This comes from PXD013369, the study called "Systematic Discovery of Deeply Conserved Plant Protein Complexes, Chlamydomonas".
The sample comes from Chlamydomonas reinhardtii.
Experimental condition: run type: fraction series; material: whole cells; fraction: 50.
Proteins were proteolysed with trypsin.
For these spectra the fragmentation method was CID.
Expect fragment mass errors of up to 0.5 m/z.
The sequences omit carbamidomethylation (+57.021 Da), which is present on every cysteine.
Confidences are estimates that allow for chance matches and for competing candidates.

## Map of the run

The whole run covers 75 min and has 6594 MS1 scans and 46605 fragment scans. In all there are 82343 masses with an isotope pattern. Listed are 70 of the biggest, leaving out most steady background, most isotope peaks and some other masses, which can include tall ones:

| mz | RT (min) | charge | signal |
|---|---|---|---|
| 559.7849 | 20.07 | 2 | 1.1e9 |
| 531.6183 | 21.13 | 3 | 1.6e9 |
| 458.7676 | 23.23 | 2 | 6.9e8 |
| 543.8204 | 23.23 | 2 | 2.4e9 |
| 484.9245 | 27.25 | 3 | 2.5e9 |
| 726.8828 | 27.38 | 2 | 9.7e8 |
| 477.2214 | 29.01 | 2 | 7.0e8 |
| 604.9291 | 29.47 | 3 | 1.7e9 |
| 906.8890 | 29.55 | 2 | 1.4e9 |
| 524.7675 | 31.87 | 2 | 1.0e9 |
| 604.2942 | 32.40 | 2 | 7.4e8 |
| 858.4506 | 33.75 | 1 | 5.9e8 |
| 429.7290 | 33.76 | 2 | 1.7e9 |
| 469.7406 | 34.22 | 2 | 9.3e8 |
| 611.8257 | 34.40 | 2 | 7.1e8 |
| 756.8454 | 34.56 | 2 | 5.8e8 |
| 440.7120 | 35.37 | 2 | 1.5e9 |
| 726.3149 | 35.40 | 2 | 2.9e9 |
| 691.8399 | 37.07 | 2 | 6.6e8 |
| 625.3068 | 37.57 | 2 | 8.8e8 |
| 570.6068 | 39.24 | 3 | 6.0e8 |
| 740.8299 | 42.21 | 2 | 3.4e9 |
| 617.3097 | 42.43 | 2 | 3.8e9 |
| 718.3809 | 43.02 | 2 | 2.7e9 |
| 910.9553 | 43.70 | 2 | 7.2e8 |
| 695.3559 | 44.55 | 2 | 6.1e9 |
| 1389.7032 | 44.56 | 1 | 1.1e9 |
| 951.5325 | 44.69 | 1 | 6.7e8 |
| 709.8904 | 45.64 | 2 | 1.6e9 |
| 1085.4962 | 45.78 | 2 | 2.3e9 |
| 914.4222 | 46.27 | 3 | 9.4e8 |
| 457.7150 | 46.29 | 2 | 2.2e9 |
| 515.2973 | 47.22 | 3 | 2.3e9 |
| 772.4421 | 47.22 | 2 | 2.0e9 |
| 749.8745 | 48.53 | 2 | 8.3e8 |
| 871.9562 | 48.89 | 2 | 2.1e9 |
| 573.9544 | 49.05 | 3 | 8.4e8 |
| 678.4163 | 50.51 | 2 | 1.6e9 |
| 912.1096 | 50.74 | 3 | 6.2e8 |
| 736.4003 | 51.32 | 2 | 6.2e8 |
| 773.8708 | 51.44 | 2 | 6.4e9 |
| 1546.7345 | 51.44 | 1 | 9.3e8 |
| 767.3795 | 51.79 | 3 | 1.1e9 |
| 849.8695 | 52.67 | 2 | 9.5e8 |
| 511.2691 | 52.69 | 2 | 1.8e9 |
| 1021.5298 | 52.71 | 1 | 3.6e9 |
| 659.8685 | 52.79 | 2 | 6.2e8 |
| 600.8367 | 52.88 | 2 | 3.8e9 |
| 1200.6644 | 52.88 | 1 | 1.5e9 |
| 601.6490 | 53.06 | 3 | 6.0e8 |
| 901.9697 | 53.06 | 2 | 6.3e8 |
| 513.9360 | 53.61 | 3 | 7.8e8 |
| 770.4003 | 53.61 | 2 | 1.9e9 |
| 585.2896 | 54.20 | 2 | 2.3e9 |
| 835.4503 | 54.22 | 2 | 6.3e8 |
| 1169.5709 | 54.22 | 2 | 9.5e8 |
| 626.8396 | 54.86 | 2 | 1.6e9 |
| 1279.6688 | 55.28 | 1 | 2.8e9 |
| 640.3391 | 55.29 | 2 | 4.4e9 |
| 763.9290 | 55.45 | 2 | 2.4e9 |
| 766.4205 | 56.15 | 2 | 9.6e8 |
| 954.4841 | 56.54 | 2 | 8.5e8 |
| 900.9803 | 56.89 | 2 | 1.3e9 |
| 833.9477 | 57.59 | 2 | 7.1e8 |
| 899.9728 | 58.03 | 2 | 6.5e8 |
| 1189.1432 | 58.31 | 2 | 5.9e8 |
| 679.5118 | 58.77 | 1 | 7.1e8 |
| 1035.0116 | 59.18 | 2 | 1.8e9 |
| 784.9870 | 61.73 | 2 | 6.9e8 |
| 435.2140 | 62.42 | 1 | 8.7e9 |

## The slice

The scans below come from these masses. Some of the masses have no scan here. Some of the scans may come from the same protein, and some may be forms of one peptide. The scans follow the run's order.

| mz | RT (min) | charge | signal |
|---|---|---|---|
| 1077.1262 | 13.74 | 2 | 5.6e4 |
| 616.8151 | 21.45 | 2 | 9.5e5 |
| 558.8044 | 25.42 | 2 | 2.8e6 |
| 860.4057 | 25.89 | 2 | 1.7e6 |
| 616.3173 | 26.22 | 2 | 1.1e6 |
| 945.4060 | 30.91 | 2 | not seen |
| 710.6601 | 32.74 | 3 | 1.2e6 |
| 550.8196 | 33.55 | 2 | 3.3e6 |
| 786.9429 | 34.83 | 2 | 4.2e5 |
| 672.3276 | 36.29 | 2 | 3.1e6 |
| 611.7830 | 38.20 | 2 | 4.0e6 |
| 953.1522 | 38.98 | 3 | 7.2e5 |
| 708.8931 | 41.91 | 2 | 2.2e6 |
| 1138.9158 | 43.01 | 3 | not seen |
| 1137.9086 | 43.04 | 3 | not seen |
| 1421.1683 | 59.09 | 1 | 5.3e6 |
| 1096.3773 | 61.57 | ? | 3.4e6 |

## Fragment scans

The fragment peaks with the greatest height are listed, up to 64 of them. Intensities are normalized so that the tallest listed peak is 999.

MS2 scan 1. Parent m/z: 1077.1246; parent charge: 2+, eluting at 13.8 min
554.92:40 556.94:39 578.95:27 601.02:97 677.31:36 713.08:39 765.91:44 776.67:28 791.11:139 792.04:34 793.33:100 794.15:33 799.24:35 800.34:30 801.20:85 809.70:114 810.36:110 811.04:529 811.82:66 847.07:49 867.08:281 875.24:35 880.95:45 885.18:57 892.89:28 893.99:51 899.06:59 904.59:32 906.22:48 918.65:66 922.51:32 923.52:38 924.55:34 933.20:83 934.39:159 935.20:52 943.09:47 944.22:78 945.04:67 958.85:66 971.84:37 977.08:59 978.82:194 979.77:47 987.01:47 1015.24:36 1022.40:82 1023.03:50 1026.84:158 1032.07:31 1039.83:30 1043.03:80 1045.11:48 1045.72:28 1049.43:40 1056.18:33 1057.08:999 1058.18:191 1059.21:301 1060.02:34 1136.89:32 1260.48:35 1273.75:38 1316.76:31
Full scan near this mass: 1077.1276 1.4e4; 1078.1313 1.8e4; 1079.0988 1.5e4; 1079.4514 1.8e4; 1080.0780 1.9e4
ID: no peptide assigned

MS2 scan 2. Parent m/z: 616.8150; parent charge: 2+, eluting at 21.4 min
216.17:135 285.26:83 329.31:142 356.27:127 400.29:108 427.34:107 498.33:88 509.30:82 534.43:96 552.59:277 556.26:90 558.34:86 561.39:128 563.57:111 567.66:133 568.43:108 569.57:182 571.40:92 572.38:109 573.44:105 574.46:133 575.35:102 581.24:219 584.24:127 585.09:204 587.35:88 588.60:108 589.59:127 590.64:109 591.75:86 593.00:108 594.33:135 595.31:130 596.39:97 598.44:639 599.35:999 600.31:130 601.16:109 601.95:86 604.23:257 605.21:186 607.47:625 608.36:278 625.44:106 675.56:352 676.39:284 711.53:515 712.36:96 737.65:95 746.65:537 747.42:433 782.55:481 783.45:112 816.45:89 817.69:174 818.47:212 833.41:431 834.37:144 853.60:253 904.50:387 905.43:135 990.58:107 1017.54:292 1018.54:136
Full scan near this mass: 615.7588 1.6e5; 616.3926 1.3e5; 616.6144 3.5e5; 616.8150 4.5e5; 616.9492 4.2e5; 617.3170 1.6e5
ID: SQLASANGELSR
Conf.: confident, 99%
From: WW domain-containing protein (CHLRE_10g444450v5, A0A2K3DAQ3)
Annotated peaks:
b2: 216.17
b3: 329.31
b4: 400.29
y10(2+): 509.30
b6: 558.34
y5: 561.39
p-18(2+): 607.47
y6: 675.56
b8-18: 711.53
y7: 746.65
y8: 833.41
y8 13C: 834.37
y9: 904.50
y9 13C: 905.43
y10: 1017.54
y10 13C: 1018.54

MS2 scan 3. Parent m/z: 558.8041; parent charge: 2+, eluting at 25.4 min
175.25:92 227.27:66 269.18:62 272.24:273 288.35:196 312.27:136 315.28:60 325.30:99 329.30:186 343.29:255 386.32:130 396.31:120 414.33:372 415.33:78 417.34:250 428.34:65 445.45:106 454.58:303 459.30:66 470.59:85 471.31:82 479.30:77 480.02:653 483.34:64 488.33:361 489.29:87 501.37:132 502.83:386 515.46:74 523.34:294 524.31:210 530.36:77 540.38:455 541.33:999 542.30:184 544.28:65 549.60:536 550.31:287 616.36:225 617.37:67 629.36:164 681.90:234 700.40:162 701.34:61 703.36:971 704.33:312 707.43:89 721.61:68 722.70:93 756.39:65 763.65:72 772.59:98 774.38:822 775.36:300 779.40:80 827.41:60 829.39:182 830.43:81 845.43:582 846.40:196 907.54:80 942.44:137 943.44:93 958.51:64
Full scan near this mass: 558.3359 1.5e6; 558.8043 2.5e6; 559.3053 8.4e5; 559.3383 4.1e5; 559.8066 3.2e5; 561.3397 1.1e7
ID: SALAASQAELR
Conf.: confident, 99%
From: WW domain-containing protein (CHLRE_10g444450v5, A0A2K3DAQ3)
Annotated peaks:
y1: 175.25
b3: 272.24
y2: 288.35
a4: 315.28
b4-18: 325.30
b4: 343.29
a5: 386.32
b5-18: 396.31
b5: 414.33
b5 13C: 415.33
y3: 417.34
y4-17: 471.31
y9(2+): 480.02
b6-18: 483.34
y4: 488.33
y4 13C: 489.29
b6: 501.37
y10(2+): 515.46
p-18(2+): 549.60
y5: 616.36
y5 13C: 617.37
b7: 629.36
b8: 700.40
b8 13C: 701.34
y6: 703.36
y6 13C: 704.33
y7-18: 756.39
y7: 774.38
y7 13C: 775.36
y8-18: 827.41
b9: 829.39
b9 13C: 830.43
y8: 845.43
y8 13C: 846.40
b10: 942.44
b10 13C: 943.44
y9: 958.51

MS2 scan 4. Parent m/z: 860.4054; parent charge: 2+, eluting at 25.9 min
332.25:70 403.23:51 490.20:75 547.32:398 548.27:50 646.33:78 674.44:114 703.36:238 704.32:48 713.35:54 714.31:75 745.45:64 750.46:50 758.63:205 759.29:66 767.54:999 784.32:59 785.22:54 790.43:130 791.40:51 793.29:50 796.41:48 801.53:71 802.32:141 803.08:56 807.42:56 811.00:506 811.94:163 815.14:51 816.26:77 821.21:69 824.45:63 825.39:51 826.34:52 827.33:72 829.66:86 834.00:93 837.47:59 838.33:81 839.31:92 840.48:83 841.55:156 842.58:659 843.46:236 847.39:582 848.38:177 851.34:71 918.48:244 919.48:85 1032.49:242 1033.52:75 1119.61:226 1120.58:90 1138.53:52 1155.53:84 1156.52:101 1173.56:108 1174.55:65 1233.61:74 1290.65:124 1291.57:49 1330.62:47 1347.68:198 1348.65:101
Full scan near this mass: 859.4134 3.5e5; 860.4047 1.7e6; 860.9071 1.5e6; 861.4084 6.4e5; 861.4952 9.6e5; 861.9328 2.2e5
ID: VSWGGNSNAGSGVGSAGGAK
Conf.: confident, 99%
From: WW domain-containing protein (CHLRE_10g444450v5, A0A2K3DAQ3)
Annotated peaks:
y4: 332.25
y5: 403.23
y6: 490.20
y7: 547.32
y7 13C: 548.27
y8: 646.33
y17(2+): 674.44
y9: 703.36
y9 13C: 704.32
y18(2+): 767.54
b8-18: 784.32
y10: 790.43
y10 13C: 791.40
b8: 802.32
y19(2+): 811.00
y11: 847.39
y11 13C: 848.38
y12: 918.48
y12 13C: 919.48
y13: 1032.49
y13 13C: 1033.52
y14: 1119.61
y14 13C: 1120.58
b13-18: 1155.53
b13-17: 1156.52
b13: 1173.56
b13 13C: 1174.55
y15: 1233.61
y16: 1290.65
y16 13C: 1291.57
y17-17: 1330.62
y17: 1347.68
y17 13C: 1348.65

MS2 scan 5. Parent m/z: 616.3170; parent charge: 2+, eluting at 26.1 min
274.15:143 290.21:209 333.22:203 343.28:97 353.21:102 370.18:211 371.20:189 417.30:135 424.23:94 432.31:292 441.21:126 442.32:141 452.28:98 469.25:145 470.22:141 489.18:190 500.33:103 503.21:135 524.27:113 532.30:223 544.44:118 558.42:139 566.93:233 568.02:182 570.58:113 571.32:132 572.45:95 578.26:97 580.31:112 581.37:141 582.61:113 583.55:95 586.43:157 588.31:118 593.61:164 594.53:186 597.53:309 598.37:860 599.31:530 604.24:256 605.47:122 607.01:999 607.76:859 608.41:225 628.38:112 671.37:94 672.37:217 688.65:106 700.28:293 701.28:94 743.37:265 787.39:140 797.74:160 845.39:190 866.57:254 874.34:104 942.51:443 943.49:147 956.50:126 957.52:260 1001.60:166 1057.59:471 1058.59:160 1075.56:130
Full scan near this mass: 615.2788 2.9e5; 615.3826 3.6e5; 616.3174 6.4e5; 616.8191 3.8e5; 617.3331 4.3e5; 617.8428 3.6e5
ID: RTELAELEDR
Conf.: confident, 99%
From: WW domain-containing protein (CHLRE_10g444450v5, A0A2K3DAQ3)
Annotated peaks:
y2: 290.21
b3-17: 370.18
b4: 500.33
y4: 532.30
b5: 571.32
p-18(2+): 607.01
y7: 845.39
b8: 942.51
b8 13C: 943.49
y8-18: 956.50
y8-17: 957.52
b9: 1057.59
b9 13C: 1058.59
y9: 1075.56

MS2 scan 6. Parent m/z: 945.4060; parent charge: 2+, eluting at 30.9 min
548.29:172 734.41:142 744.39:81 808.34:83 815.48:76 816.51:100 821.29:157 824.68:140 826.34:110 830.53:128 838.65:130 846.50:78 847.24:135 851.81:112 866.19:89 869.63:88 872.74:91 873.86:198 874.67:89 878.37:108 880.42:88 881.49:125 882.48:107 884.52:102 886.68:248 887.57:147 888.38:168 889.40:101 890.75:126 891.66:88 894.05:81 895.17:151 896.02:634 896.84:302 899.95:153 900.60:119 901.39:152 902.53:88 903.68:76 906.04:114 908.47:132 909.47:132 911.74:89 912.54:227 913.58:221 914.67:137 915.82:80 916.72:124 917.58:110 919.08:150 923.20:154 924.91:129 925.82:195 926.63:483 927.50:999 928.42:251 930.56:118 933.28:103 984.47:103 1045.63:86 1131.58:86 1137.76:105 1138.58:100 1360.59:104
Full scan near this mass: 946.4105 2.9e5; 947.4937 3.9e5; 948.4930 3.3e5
ID: ELADTDNM[Oxidation]YSSVADQSK
Conf.: fairly confident, 90%
From: WW domain-containing protein (CHLRE_10g444450v5, A0A2K3DAQ3)
Annotated peaks:
y5: 548.29
y7: 734.41
y15-18(2+): 815.48
y8: 821.29
b8-18: 888.38
b8-18 13C: 889.40
y9: 984.47
y10: 1131.58
y12: 1360.59

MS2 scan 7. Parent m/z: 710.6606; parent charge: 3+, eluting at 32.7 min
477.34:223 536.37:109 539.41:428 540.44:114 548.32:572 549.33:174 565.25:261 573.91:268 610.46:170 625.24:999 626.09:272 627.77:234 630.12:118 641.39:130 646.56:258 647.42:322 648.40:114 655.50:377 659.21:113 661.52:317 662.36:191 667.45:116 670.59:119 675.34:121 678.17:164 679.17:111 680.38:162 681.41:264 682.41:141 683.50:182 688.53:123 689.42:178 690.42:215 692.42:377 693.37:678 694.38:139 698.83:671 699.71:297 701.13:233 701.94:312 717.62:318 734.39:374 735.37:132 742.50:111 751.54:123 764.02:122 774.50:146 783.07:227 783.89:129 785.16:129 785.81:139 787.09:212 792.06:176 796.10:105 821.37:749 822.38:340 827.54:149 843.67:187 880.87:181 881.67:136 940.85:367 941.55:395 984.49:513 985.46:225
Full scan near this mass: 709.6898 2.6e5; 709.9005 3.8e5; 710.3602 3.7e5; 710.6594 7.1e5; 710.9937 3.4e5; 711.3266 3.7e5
Relative to scan 6, the neutral mass is about 240.16 Da heavier. Recurring here: that scan's y5, y7, y8 and y9.
ID: QKELADTDNMYSSVADQSK
Conf.: fairly confident, 90%
From: WW domain-containing protein (CHLRE_10g444450v5, A0A2K3DAQ3)
Annotated peaks:
y4: 477.34
y5: 548.32
y5 13C: 549.33
b10(2+): 573.91
y6: 647.42
y6 13C: 648.40
b11(2+): 655.50
b12(2+): 698.83
y7: 734.39
y7 13C: 735.37
b13(2+): 742.50
b14(2+): 792.06
y8: 821.37
y8 13C: 822.38
b15(2+): 827.54
y9: 984.49
y9 13C: 985.46

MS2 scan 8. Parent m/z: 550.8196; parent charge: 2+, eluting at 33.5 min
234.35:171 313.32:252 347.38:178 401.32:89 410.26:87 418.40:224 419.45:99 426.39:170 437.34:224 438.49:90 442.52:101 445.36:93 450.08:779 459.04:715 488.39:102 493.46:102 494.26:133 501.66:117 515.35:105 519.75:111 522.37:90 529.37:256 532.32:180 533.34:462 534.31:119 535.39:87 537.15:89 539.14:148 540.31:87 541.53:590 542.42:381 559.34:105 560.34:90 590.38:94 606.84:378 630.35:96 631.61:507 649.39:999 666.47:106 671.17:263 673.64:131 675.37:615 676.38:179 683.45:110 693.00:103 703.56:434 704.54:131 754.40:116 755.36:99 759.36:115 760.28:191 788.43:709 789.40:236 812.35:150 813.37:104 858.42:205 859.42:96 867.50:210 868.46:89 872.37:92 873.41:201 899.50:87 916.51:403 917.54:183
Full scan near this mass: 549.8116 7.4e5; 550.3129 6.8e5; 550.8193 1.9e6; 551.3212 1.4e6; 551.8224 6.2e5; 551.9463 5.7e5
ID: LAQLQEALSK
Conf.: confident, 99%
From: WW domain-containing protein (CHLRE_10g444450v5, A0A2K3DAQ3)
Annotated peaks:
b3: 313.32
y3: 347.38
y4: 418.40
b4: 426.39
y8(2+): 459.04
y9(2+): 494.26
p-18(2+): 541.53
y6: 675.37
y6 13C: 676.38
b6: 683.45
b7: 754.40
y7: 788.43
y7 13C: 789.40
b8: 867.50
b8 13C: 868.46
y8-17: 899.50
y8: 916.51
y8 13C: 917.54

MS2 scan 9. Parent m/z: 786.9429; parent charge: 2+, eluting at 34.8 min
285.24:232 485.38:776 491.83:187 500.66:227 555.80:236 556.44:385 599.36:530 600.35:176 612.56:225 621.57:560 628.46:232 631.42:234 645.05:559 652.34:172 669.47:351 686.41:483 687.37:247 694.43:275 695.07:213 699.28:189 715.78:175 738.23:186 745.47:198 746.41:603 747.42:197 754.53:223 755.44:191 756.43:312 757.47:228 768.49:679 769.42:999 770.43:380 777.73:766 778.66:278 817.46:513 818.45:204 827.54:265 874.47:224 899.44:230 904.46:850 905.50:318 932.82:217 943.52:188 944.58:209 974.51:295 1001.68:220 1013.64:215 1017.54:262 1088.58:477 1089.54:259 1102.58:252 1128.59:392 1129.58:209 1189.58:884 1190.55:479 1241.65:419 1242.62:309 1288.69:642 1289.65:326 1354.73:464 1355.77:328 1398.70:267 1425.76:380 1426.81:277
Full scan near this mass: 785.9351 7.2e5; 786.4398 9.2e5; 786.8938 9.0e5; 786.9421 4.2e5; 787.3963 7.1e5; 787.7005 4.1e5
ID: RAELSEVNTQLLAK via the M+1 peak
Conf.: confident, 99%
From: WW domain-containing protein (CHLRE_10g444450v5, A0A2K3DAQ3)
Annotated peaks:
b11(2+): 621.57
b6: 686.41
b6 13C: 687.37
p-18(2+): 777.73
b8: 899.44
y10: 1102.58
b10: 1128.59
b10 13C: 1129.58
b11: 1241.65
b11 13C: 1242.62
b12: 1354.73
b12 13C: 1355.77
y13-17: 1398.70
b13: 1425.76
b13 13C: 1426.81

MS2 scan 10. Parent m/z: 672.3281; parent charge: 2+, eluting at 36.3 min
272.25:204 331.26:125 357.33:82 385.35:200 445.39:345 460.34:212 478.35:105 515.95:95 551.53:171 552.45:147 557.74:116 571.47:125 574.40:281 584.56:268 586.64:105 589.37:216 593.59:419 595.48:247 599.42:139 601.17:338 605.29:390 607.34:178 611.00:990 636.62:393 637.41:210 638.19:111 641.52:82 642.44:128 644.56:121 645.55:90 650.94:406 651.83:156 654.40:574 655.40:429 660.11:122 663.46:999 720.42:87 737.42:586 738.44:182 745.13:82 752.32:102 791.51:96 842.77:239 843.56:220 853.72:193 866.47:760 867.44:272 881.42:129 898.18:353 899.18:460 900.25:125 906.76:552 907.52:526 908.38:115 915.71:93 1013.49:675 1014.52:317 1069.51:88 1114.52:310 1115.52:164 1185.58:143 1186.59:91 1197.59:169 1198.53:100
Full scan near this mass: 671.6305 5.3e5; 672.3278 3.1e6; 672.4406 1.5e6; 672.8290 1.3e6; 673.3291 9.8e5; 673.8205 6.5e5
ID: SAATFEYEGLQK
Conf.: confident, 99%
From: WW domain-containing protein (CHLRE_10g444450v5, A0A2K3DAQ3)
Annotated peaks:
b4: 331.26
y4: 445.39
b5-18: 460.34
b5: 478.35
y5: 574.40
b6-18: 589.37
y10(2+): 593.59
b6: 607.34
p-18(2+): 663.46
y6-17: 720.42
y6: 737.42
y6 13C: 738.44
b7-18: 752.32
y7: 866.47
y7 13C: 867.44
b8-18: 881.42
y8: 1013.49
y8 13C: 1014.52
b10: 1069.51
y9: 1114.52
y9 13C: 1115.52
y10: 1185.58
y10 13C: 1186.59
b11: 1197.59
b11 13C: 1198.53

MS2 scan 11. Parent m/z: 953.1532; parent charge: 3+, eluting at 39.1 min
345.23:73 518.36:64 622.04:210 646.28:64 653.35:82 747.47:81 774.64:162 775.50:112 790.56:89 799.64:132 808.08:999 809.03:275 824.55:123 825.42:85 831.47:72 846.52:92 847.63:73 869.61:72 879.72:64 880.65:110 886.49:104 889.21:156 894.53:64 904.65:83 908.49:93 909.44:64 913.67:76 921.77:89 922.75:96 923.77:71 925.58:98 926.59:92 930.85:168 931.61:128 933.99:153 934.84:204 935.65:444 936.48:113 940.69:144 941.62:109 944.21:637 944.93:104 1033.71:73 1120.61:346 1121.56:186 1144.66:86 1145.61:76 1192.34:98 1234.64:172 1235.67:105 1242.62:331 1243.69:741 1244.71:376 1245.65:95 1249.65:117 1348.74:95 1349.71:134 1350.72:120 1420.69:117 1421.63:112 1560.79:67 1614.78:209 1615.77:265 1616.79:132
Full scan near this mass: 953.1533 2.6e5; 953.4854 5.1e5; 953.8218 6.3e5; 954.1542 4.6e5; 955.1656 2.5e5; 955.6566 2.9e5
ID: ASTSKPSPIAFGVPSSTPNSGLQQSQQR
Conf.: fairly confident, 90%
From: WW domain-containing protein (CHLRE_10g444450v5, A0A2K3DAQ3)
Annotated peaks:
y4: 518.36
y11(2+): 622.04
y5: 646.28
y15(2+): 808.08
b10: 940.69
b10 13C: 941.62
y8: 944.21
b22-18(2+): 1033.71
b12: 1144.66
y23(2+): 1192.34
y11: 1242.62
b13: 1243.69
b13 13C: 1244.71
y15: 1614.78
b17: 1615.77
b17 13C: 1616.79

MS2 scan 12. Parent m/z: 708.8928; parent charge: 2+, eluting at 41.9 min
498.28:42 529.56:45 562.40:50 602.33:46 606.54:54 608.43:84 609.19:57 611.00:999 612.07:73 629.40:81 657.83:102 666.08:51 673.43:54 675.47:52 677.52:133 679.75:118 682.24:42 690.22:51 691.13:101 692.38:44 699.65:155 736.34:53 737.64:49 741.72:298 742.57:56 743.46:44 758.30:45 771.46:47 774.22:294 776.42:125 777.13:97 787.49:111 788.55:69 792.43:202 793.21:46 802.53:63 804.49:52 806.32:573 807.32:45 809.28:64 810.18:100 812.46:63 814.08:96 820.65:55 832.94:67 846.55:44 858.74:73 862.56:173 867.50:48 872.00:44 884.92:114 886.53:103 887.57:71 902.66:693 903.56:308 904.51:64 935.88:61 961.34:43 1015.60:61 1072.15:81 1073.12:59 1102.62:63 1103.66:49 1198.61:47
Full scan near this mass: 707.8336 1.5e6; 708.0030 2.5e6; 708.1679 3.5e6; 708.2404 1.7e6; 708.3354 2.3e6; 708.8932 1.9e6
ID: AELSEVNTQLLAK via the M+1 peak
Conf.: confident, 99%
From: WW domain-containing protein (CHLRE_10g444450v5, A0A2K3DAQ3)
Annotated peaks:
y11(2+): 608.43
b6: 629.40
y6: 673.43
p-18(2+): 699.65
y7: 787.49
y7 13C: 788.55
y8: 886.53
y8 13C: 887.57
y9: 1015.60
y10: 1102.62
y10 13C: 1103.66

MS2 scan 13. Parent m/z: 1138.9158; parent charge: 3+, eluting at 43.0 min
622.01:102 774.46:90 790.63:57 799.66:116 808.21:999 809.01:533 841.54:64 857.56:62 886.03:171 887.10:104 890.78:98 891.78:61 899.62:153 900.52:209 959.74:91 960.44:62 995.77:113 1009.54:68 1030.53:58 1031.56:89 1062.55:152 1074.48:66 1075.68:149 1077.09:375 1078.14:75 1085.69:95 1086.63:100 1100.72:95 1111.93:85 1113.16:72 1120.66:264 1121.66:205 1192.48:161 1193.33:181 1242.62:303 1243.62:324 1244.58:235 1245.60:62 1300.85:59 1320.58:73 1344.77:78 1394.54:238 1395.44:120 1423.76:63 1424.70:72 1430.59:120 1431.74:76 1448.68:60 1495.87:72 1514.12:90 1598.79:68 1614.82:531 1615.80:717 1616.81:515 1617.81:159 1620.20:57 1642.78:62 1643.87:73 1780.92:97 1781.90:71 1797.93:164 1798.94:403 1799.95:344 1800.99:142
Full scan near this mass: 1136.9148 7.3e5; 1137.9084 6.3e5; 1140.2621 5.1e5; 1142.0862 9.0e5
ID: EVTGPAASTSKPSPIAFGVPSSTPN[Deamidated]SGLQQSQQR via the M+2 peak
Conf.: tentative, 60%
Lower-ranked matches: EVTGPAASTSKPSPIAFGVPSSTPNSGLQQSQQR via the M+3 peak - doubtful, 30%
Either deamidation, or the instrument picked a heavier isotope.
From: WW domain-containing protein (CHLRE_10g444450v5, A0A2K3DAQ3)
Annotated peaks for the leading candidate:
y6: 774.46
b19(2+): 899.62
y18(2+): 959.74
y19(2+): 995.77
y30(3+): 1009.54
y9: 1031.56
y32(3+): 1062.55
b23(2+): 1085.69
y21(2+): 1100.72
y23(2+): 1192.48
y11: 1243.62
y11 13C: 1244.58
y12: 1344.77
y27(2+): 1394.54
b15: 1423.76
y30(2+): 1514.12
y15-17: 1598.79
y15: 1615.80
y15 13C: 1616.81
b33(2+): 1620.20
b19: 1797.93

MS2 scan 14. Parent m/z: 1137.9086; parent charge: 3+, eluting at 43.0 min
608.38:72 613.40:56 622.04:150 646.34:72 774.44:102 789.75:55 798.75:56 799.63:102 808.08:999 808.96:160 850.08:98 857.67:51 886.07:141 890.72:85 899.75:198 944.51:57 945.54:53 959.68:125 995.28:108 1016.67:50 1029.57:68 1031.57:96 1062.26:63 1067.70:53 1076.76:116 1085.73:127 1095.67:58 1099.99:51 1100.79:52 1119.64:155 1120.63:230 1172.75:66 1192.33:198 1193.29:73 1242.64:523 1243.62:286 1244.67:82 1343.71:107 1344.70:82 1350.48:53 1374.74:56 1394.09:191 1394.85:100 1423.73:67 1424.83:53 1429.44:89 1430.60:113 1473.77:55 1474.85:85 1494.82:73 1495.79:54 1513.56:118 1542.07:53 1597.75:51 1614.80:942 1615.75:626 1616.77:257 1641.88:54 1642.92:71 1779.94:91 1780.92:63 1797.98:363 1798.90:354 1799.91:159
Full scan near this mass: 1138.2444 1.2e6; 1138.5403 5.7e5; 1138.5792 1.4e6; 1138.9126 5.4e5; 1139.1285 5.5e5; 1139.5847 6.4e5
Relative to scan 11, the neutral mass is about 554.27 Da heavier. The peaks in common include that scan's y5, y8, y11, y11(2+), y15, y15(2+) and y23(2+). Moved by the same mass: that scan's b10 to 1494.82 (b16 here), b13 to 1797.98 (b19 here).
ID: EVTGPAASTSKPSPIAFGVPSSTPNSGLQQSQQR
Conf.: confident, 99%
From: WW domain-containing protein (CHLRE_10g444450v5, A0A2K3DAQ3)
Annotated peaks:
b7-18: 608.38
y11(2+): 622.04
y5: 646.34
y6: 774.44
y15(2+): 808.08
b18(2+): 850.08
y16(2+): 857.67
y17(2+): 886.07
b19-18(2+): 890.72
b19(2+): 899.75
y8: 944.51
y18(2+): 959.68
y19(2+): 995.28
b11: 1029.57
y9: 1031.57
b23-18(2+): 1076.76
b23(2+): 1085.73
y21(2+): 1099.99
y23(2+): 1192.33
y11: 1242.64
y11 13C: 1243.62
y12: 1343.71
y12 13C: 1344.70
y26(2+): 1350.48
b29-18(2+): 1374.74
y27(2+): 1394.09
b15: 1423.73
b15 13C: 1424.83
y28(2+): 1429.44
y13: 1430.60
b16: 1494.82
b16 13C: 1495.79
y30(2+): 1513.56
y31(2+): 1542.07
y15-17: 1597.75
y15: 1614.80
y15 13C: 1615.75
b19-18: 1779.94
b19: 1797.98
b19 13C: 1798.90

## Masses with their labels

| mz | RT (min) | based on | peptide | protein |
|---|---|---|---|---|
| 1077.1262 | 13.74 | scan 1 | not assigned | - |
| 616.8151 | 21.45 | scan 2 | SQLASANGELSR | WW domain-containing protein (A0A2K3DAQ3) |
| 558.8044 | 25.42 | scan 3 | SALAASQAELR | WW domain-containing protein (A0A2K3DAQ3) |
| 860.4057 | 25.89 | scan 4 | VSWGGNSNAGSGVGSAGGAK | WW domain-containing protein (A0A2K3DAQ3) |
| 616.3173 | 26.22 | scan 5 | RTELAELEDR | WW domain-containing protein (A0A2K3DAQ3) |
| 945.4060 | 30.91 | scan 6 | ELADTDNM[Oxidation]YSSVADQSK | WW domain-containing protein (A0A2K3DAQ3) |
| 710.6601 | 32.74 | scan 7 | QKELADTDNMYSSVADQSK | WW domain-containing protein (A0A2K3DAQ3) |
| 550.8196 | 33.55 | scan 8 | LAQLQEALSK | WW domain-containing protein (A0A2K3DAQ3) |
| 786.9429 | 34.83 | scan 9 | RAELSEVNTQLLAK via the M+1 peak | WW domain-containing protein (A0A2K3DAQ3) |
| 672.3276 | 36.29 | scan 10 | SAATFEYEGLQK | WW domain-containing protein (A0A2K3DAQ3) |
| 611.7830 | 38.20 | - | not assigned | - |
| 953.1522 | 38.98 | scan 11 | ASTSKPSPIAFGVPSSTPNSGLQQSQQR | WW domain-containing protein (A0A2K3DAQ3) |
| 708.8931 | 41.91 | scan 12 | AELSEVNTQLLAK via the M+1 peak | WW domain-containing protein (A0A2K3DAQ3) |
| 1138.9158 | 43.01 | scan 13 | EVTGPAASTSKPSPIAFGVPSSTPN[Deamidated]SGLQQSQQR via the M+2 peak (uncertain) | WW domain-containing protein (A0A2K3DAQ3) |
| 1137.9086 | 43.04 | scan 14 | EVTGPAASTSKPSPIAFGVPSSTPNSGLQQSQQR | WW domain-containing protein (A0A2K3DAQ3) |
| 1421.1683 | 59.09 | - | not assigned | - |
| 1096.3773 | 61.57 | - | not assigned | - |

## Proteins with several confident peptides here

- Scans 2, 3, 4, 5, 6, 7, 8, 9, 10, 11, 12, 13 and 14: 12 peptides of WW domain-containing protein (CHLRE_10g444450v5, A0A2K3DAQ3). These scans cover residues 412-431, 546-579, 613-622, 676-685, 720-733, 862-873, 887-898, 929-939 and 963-981 of its 1449 residues.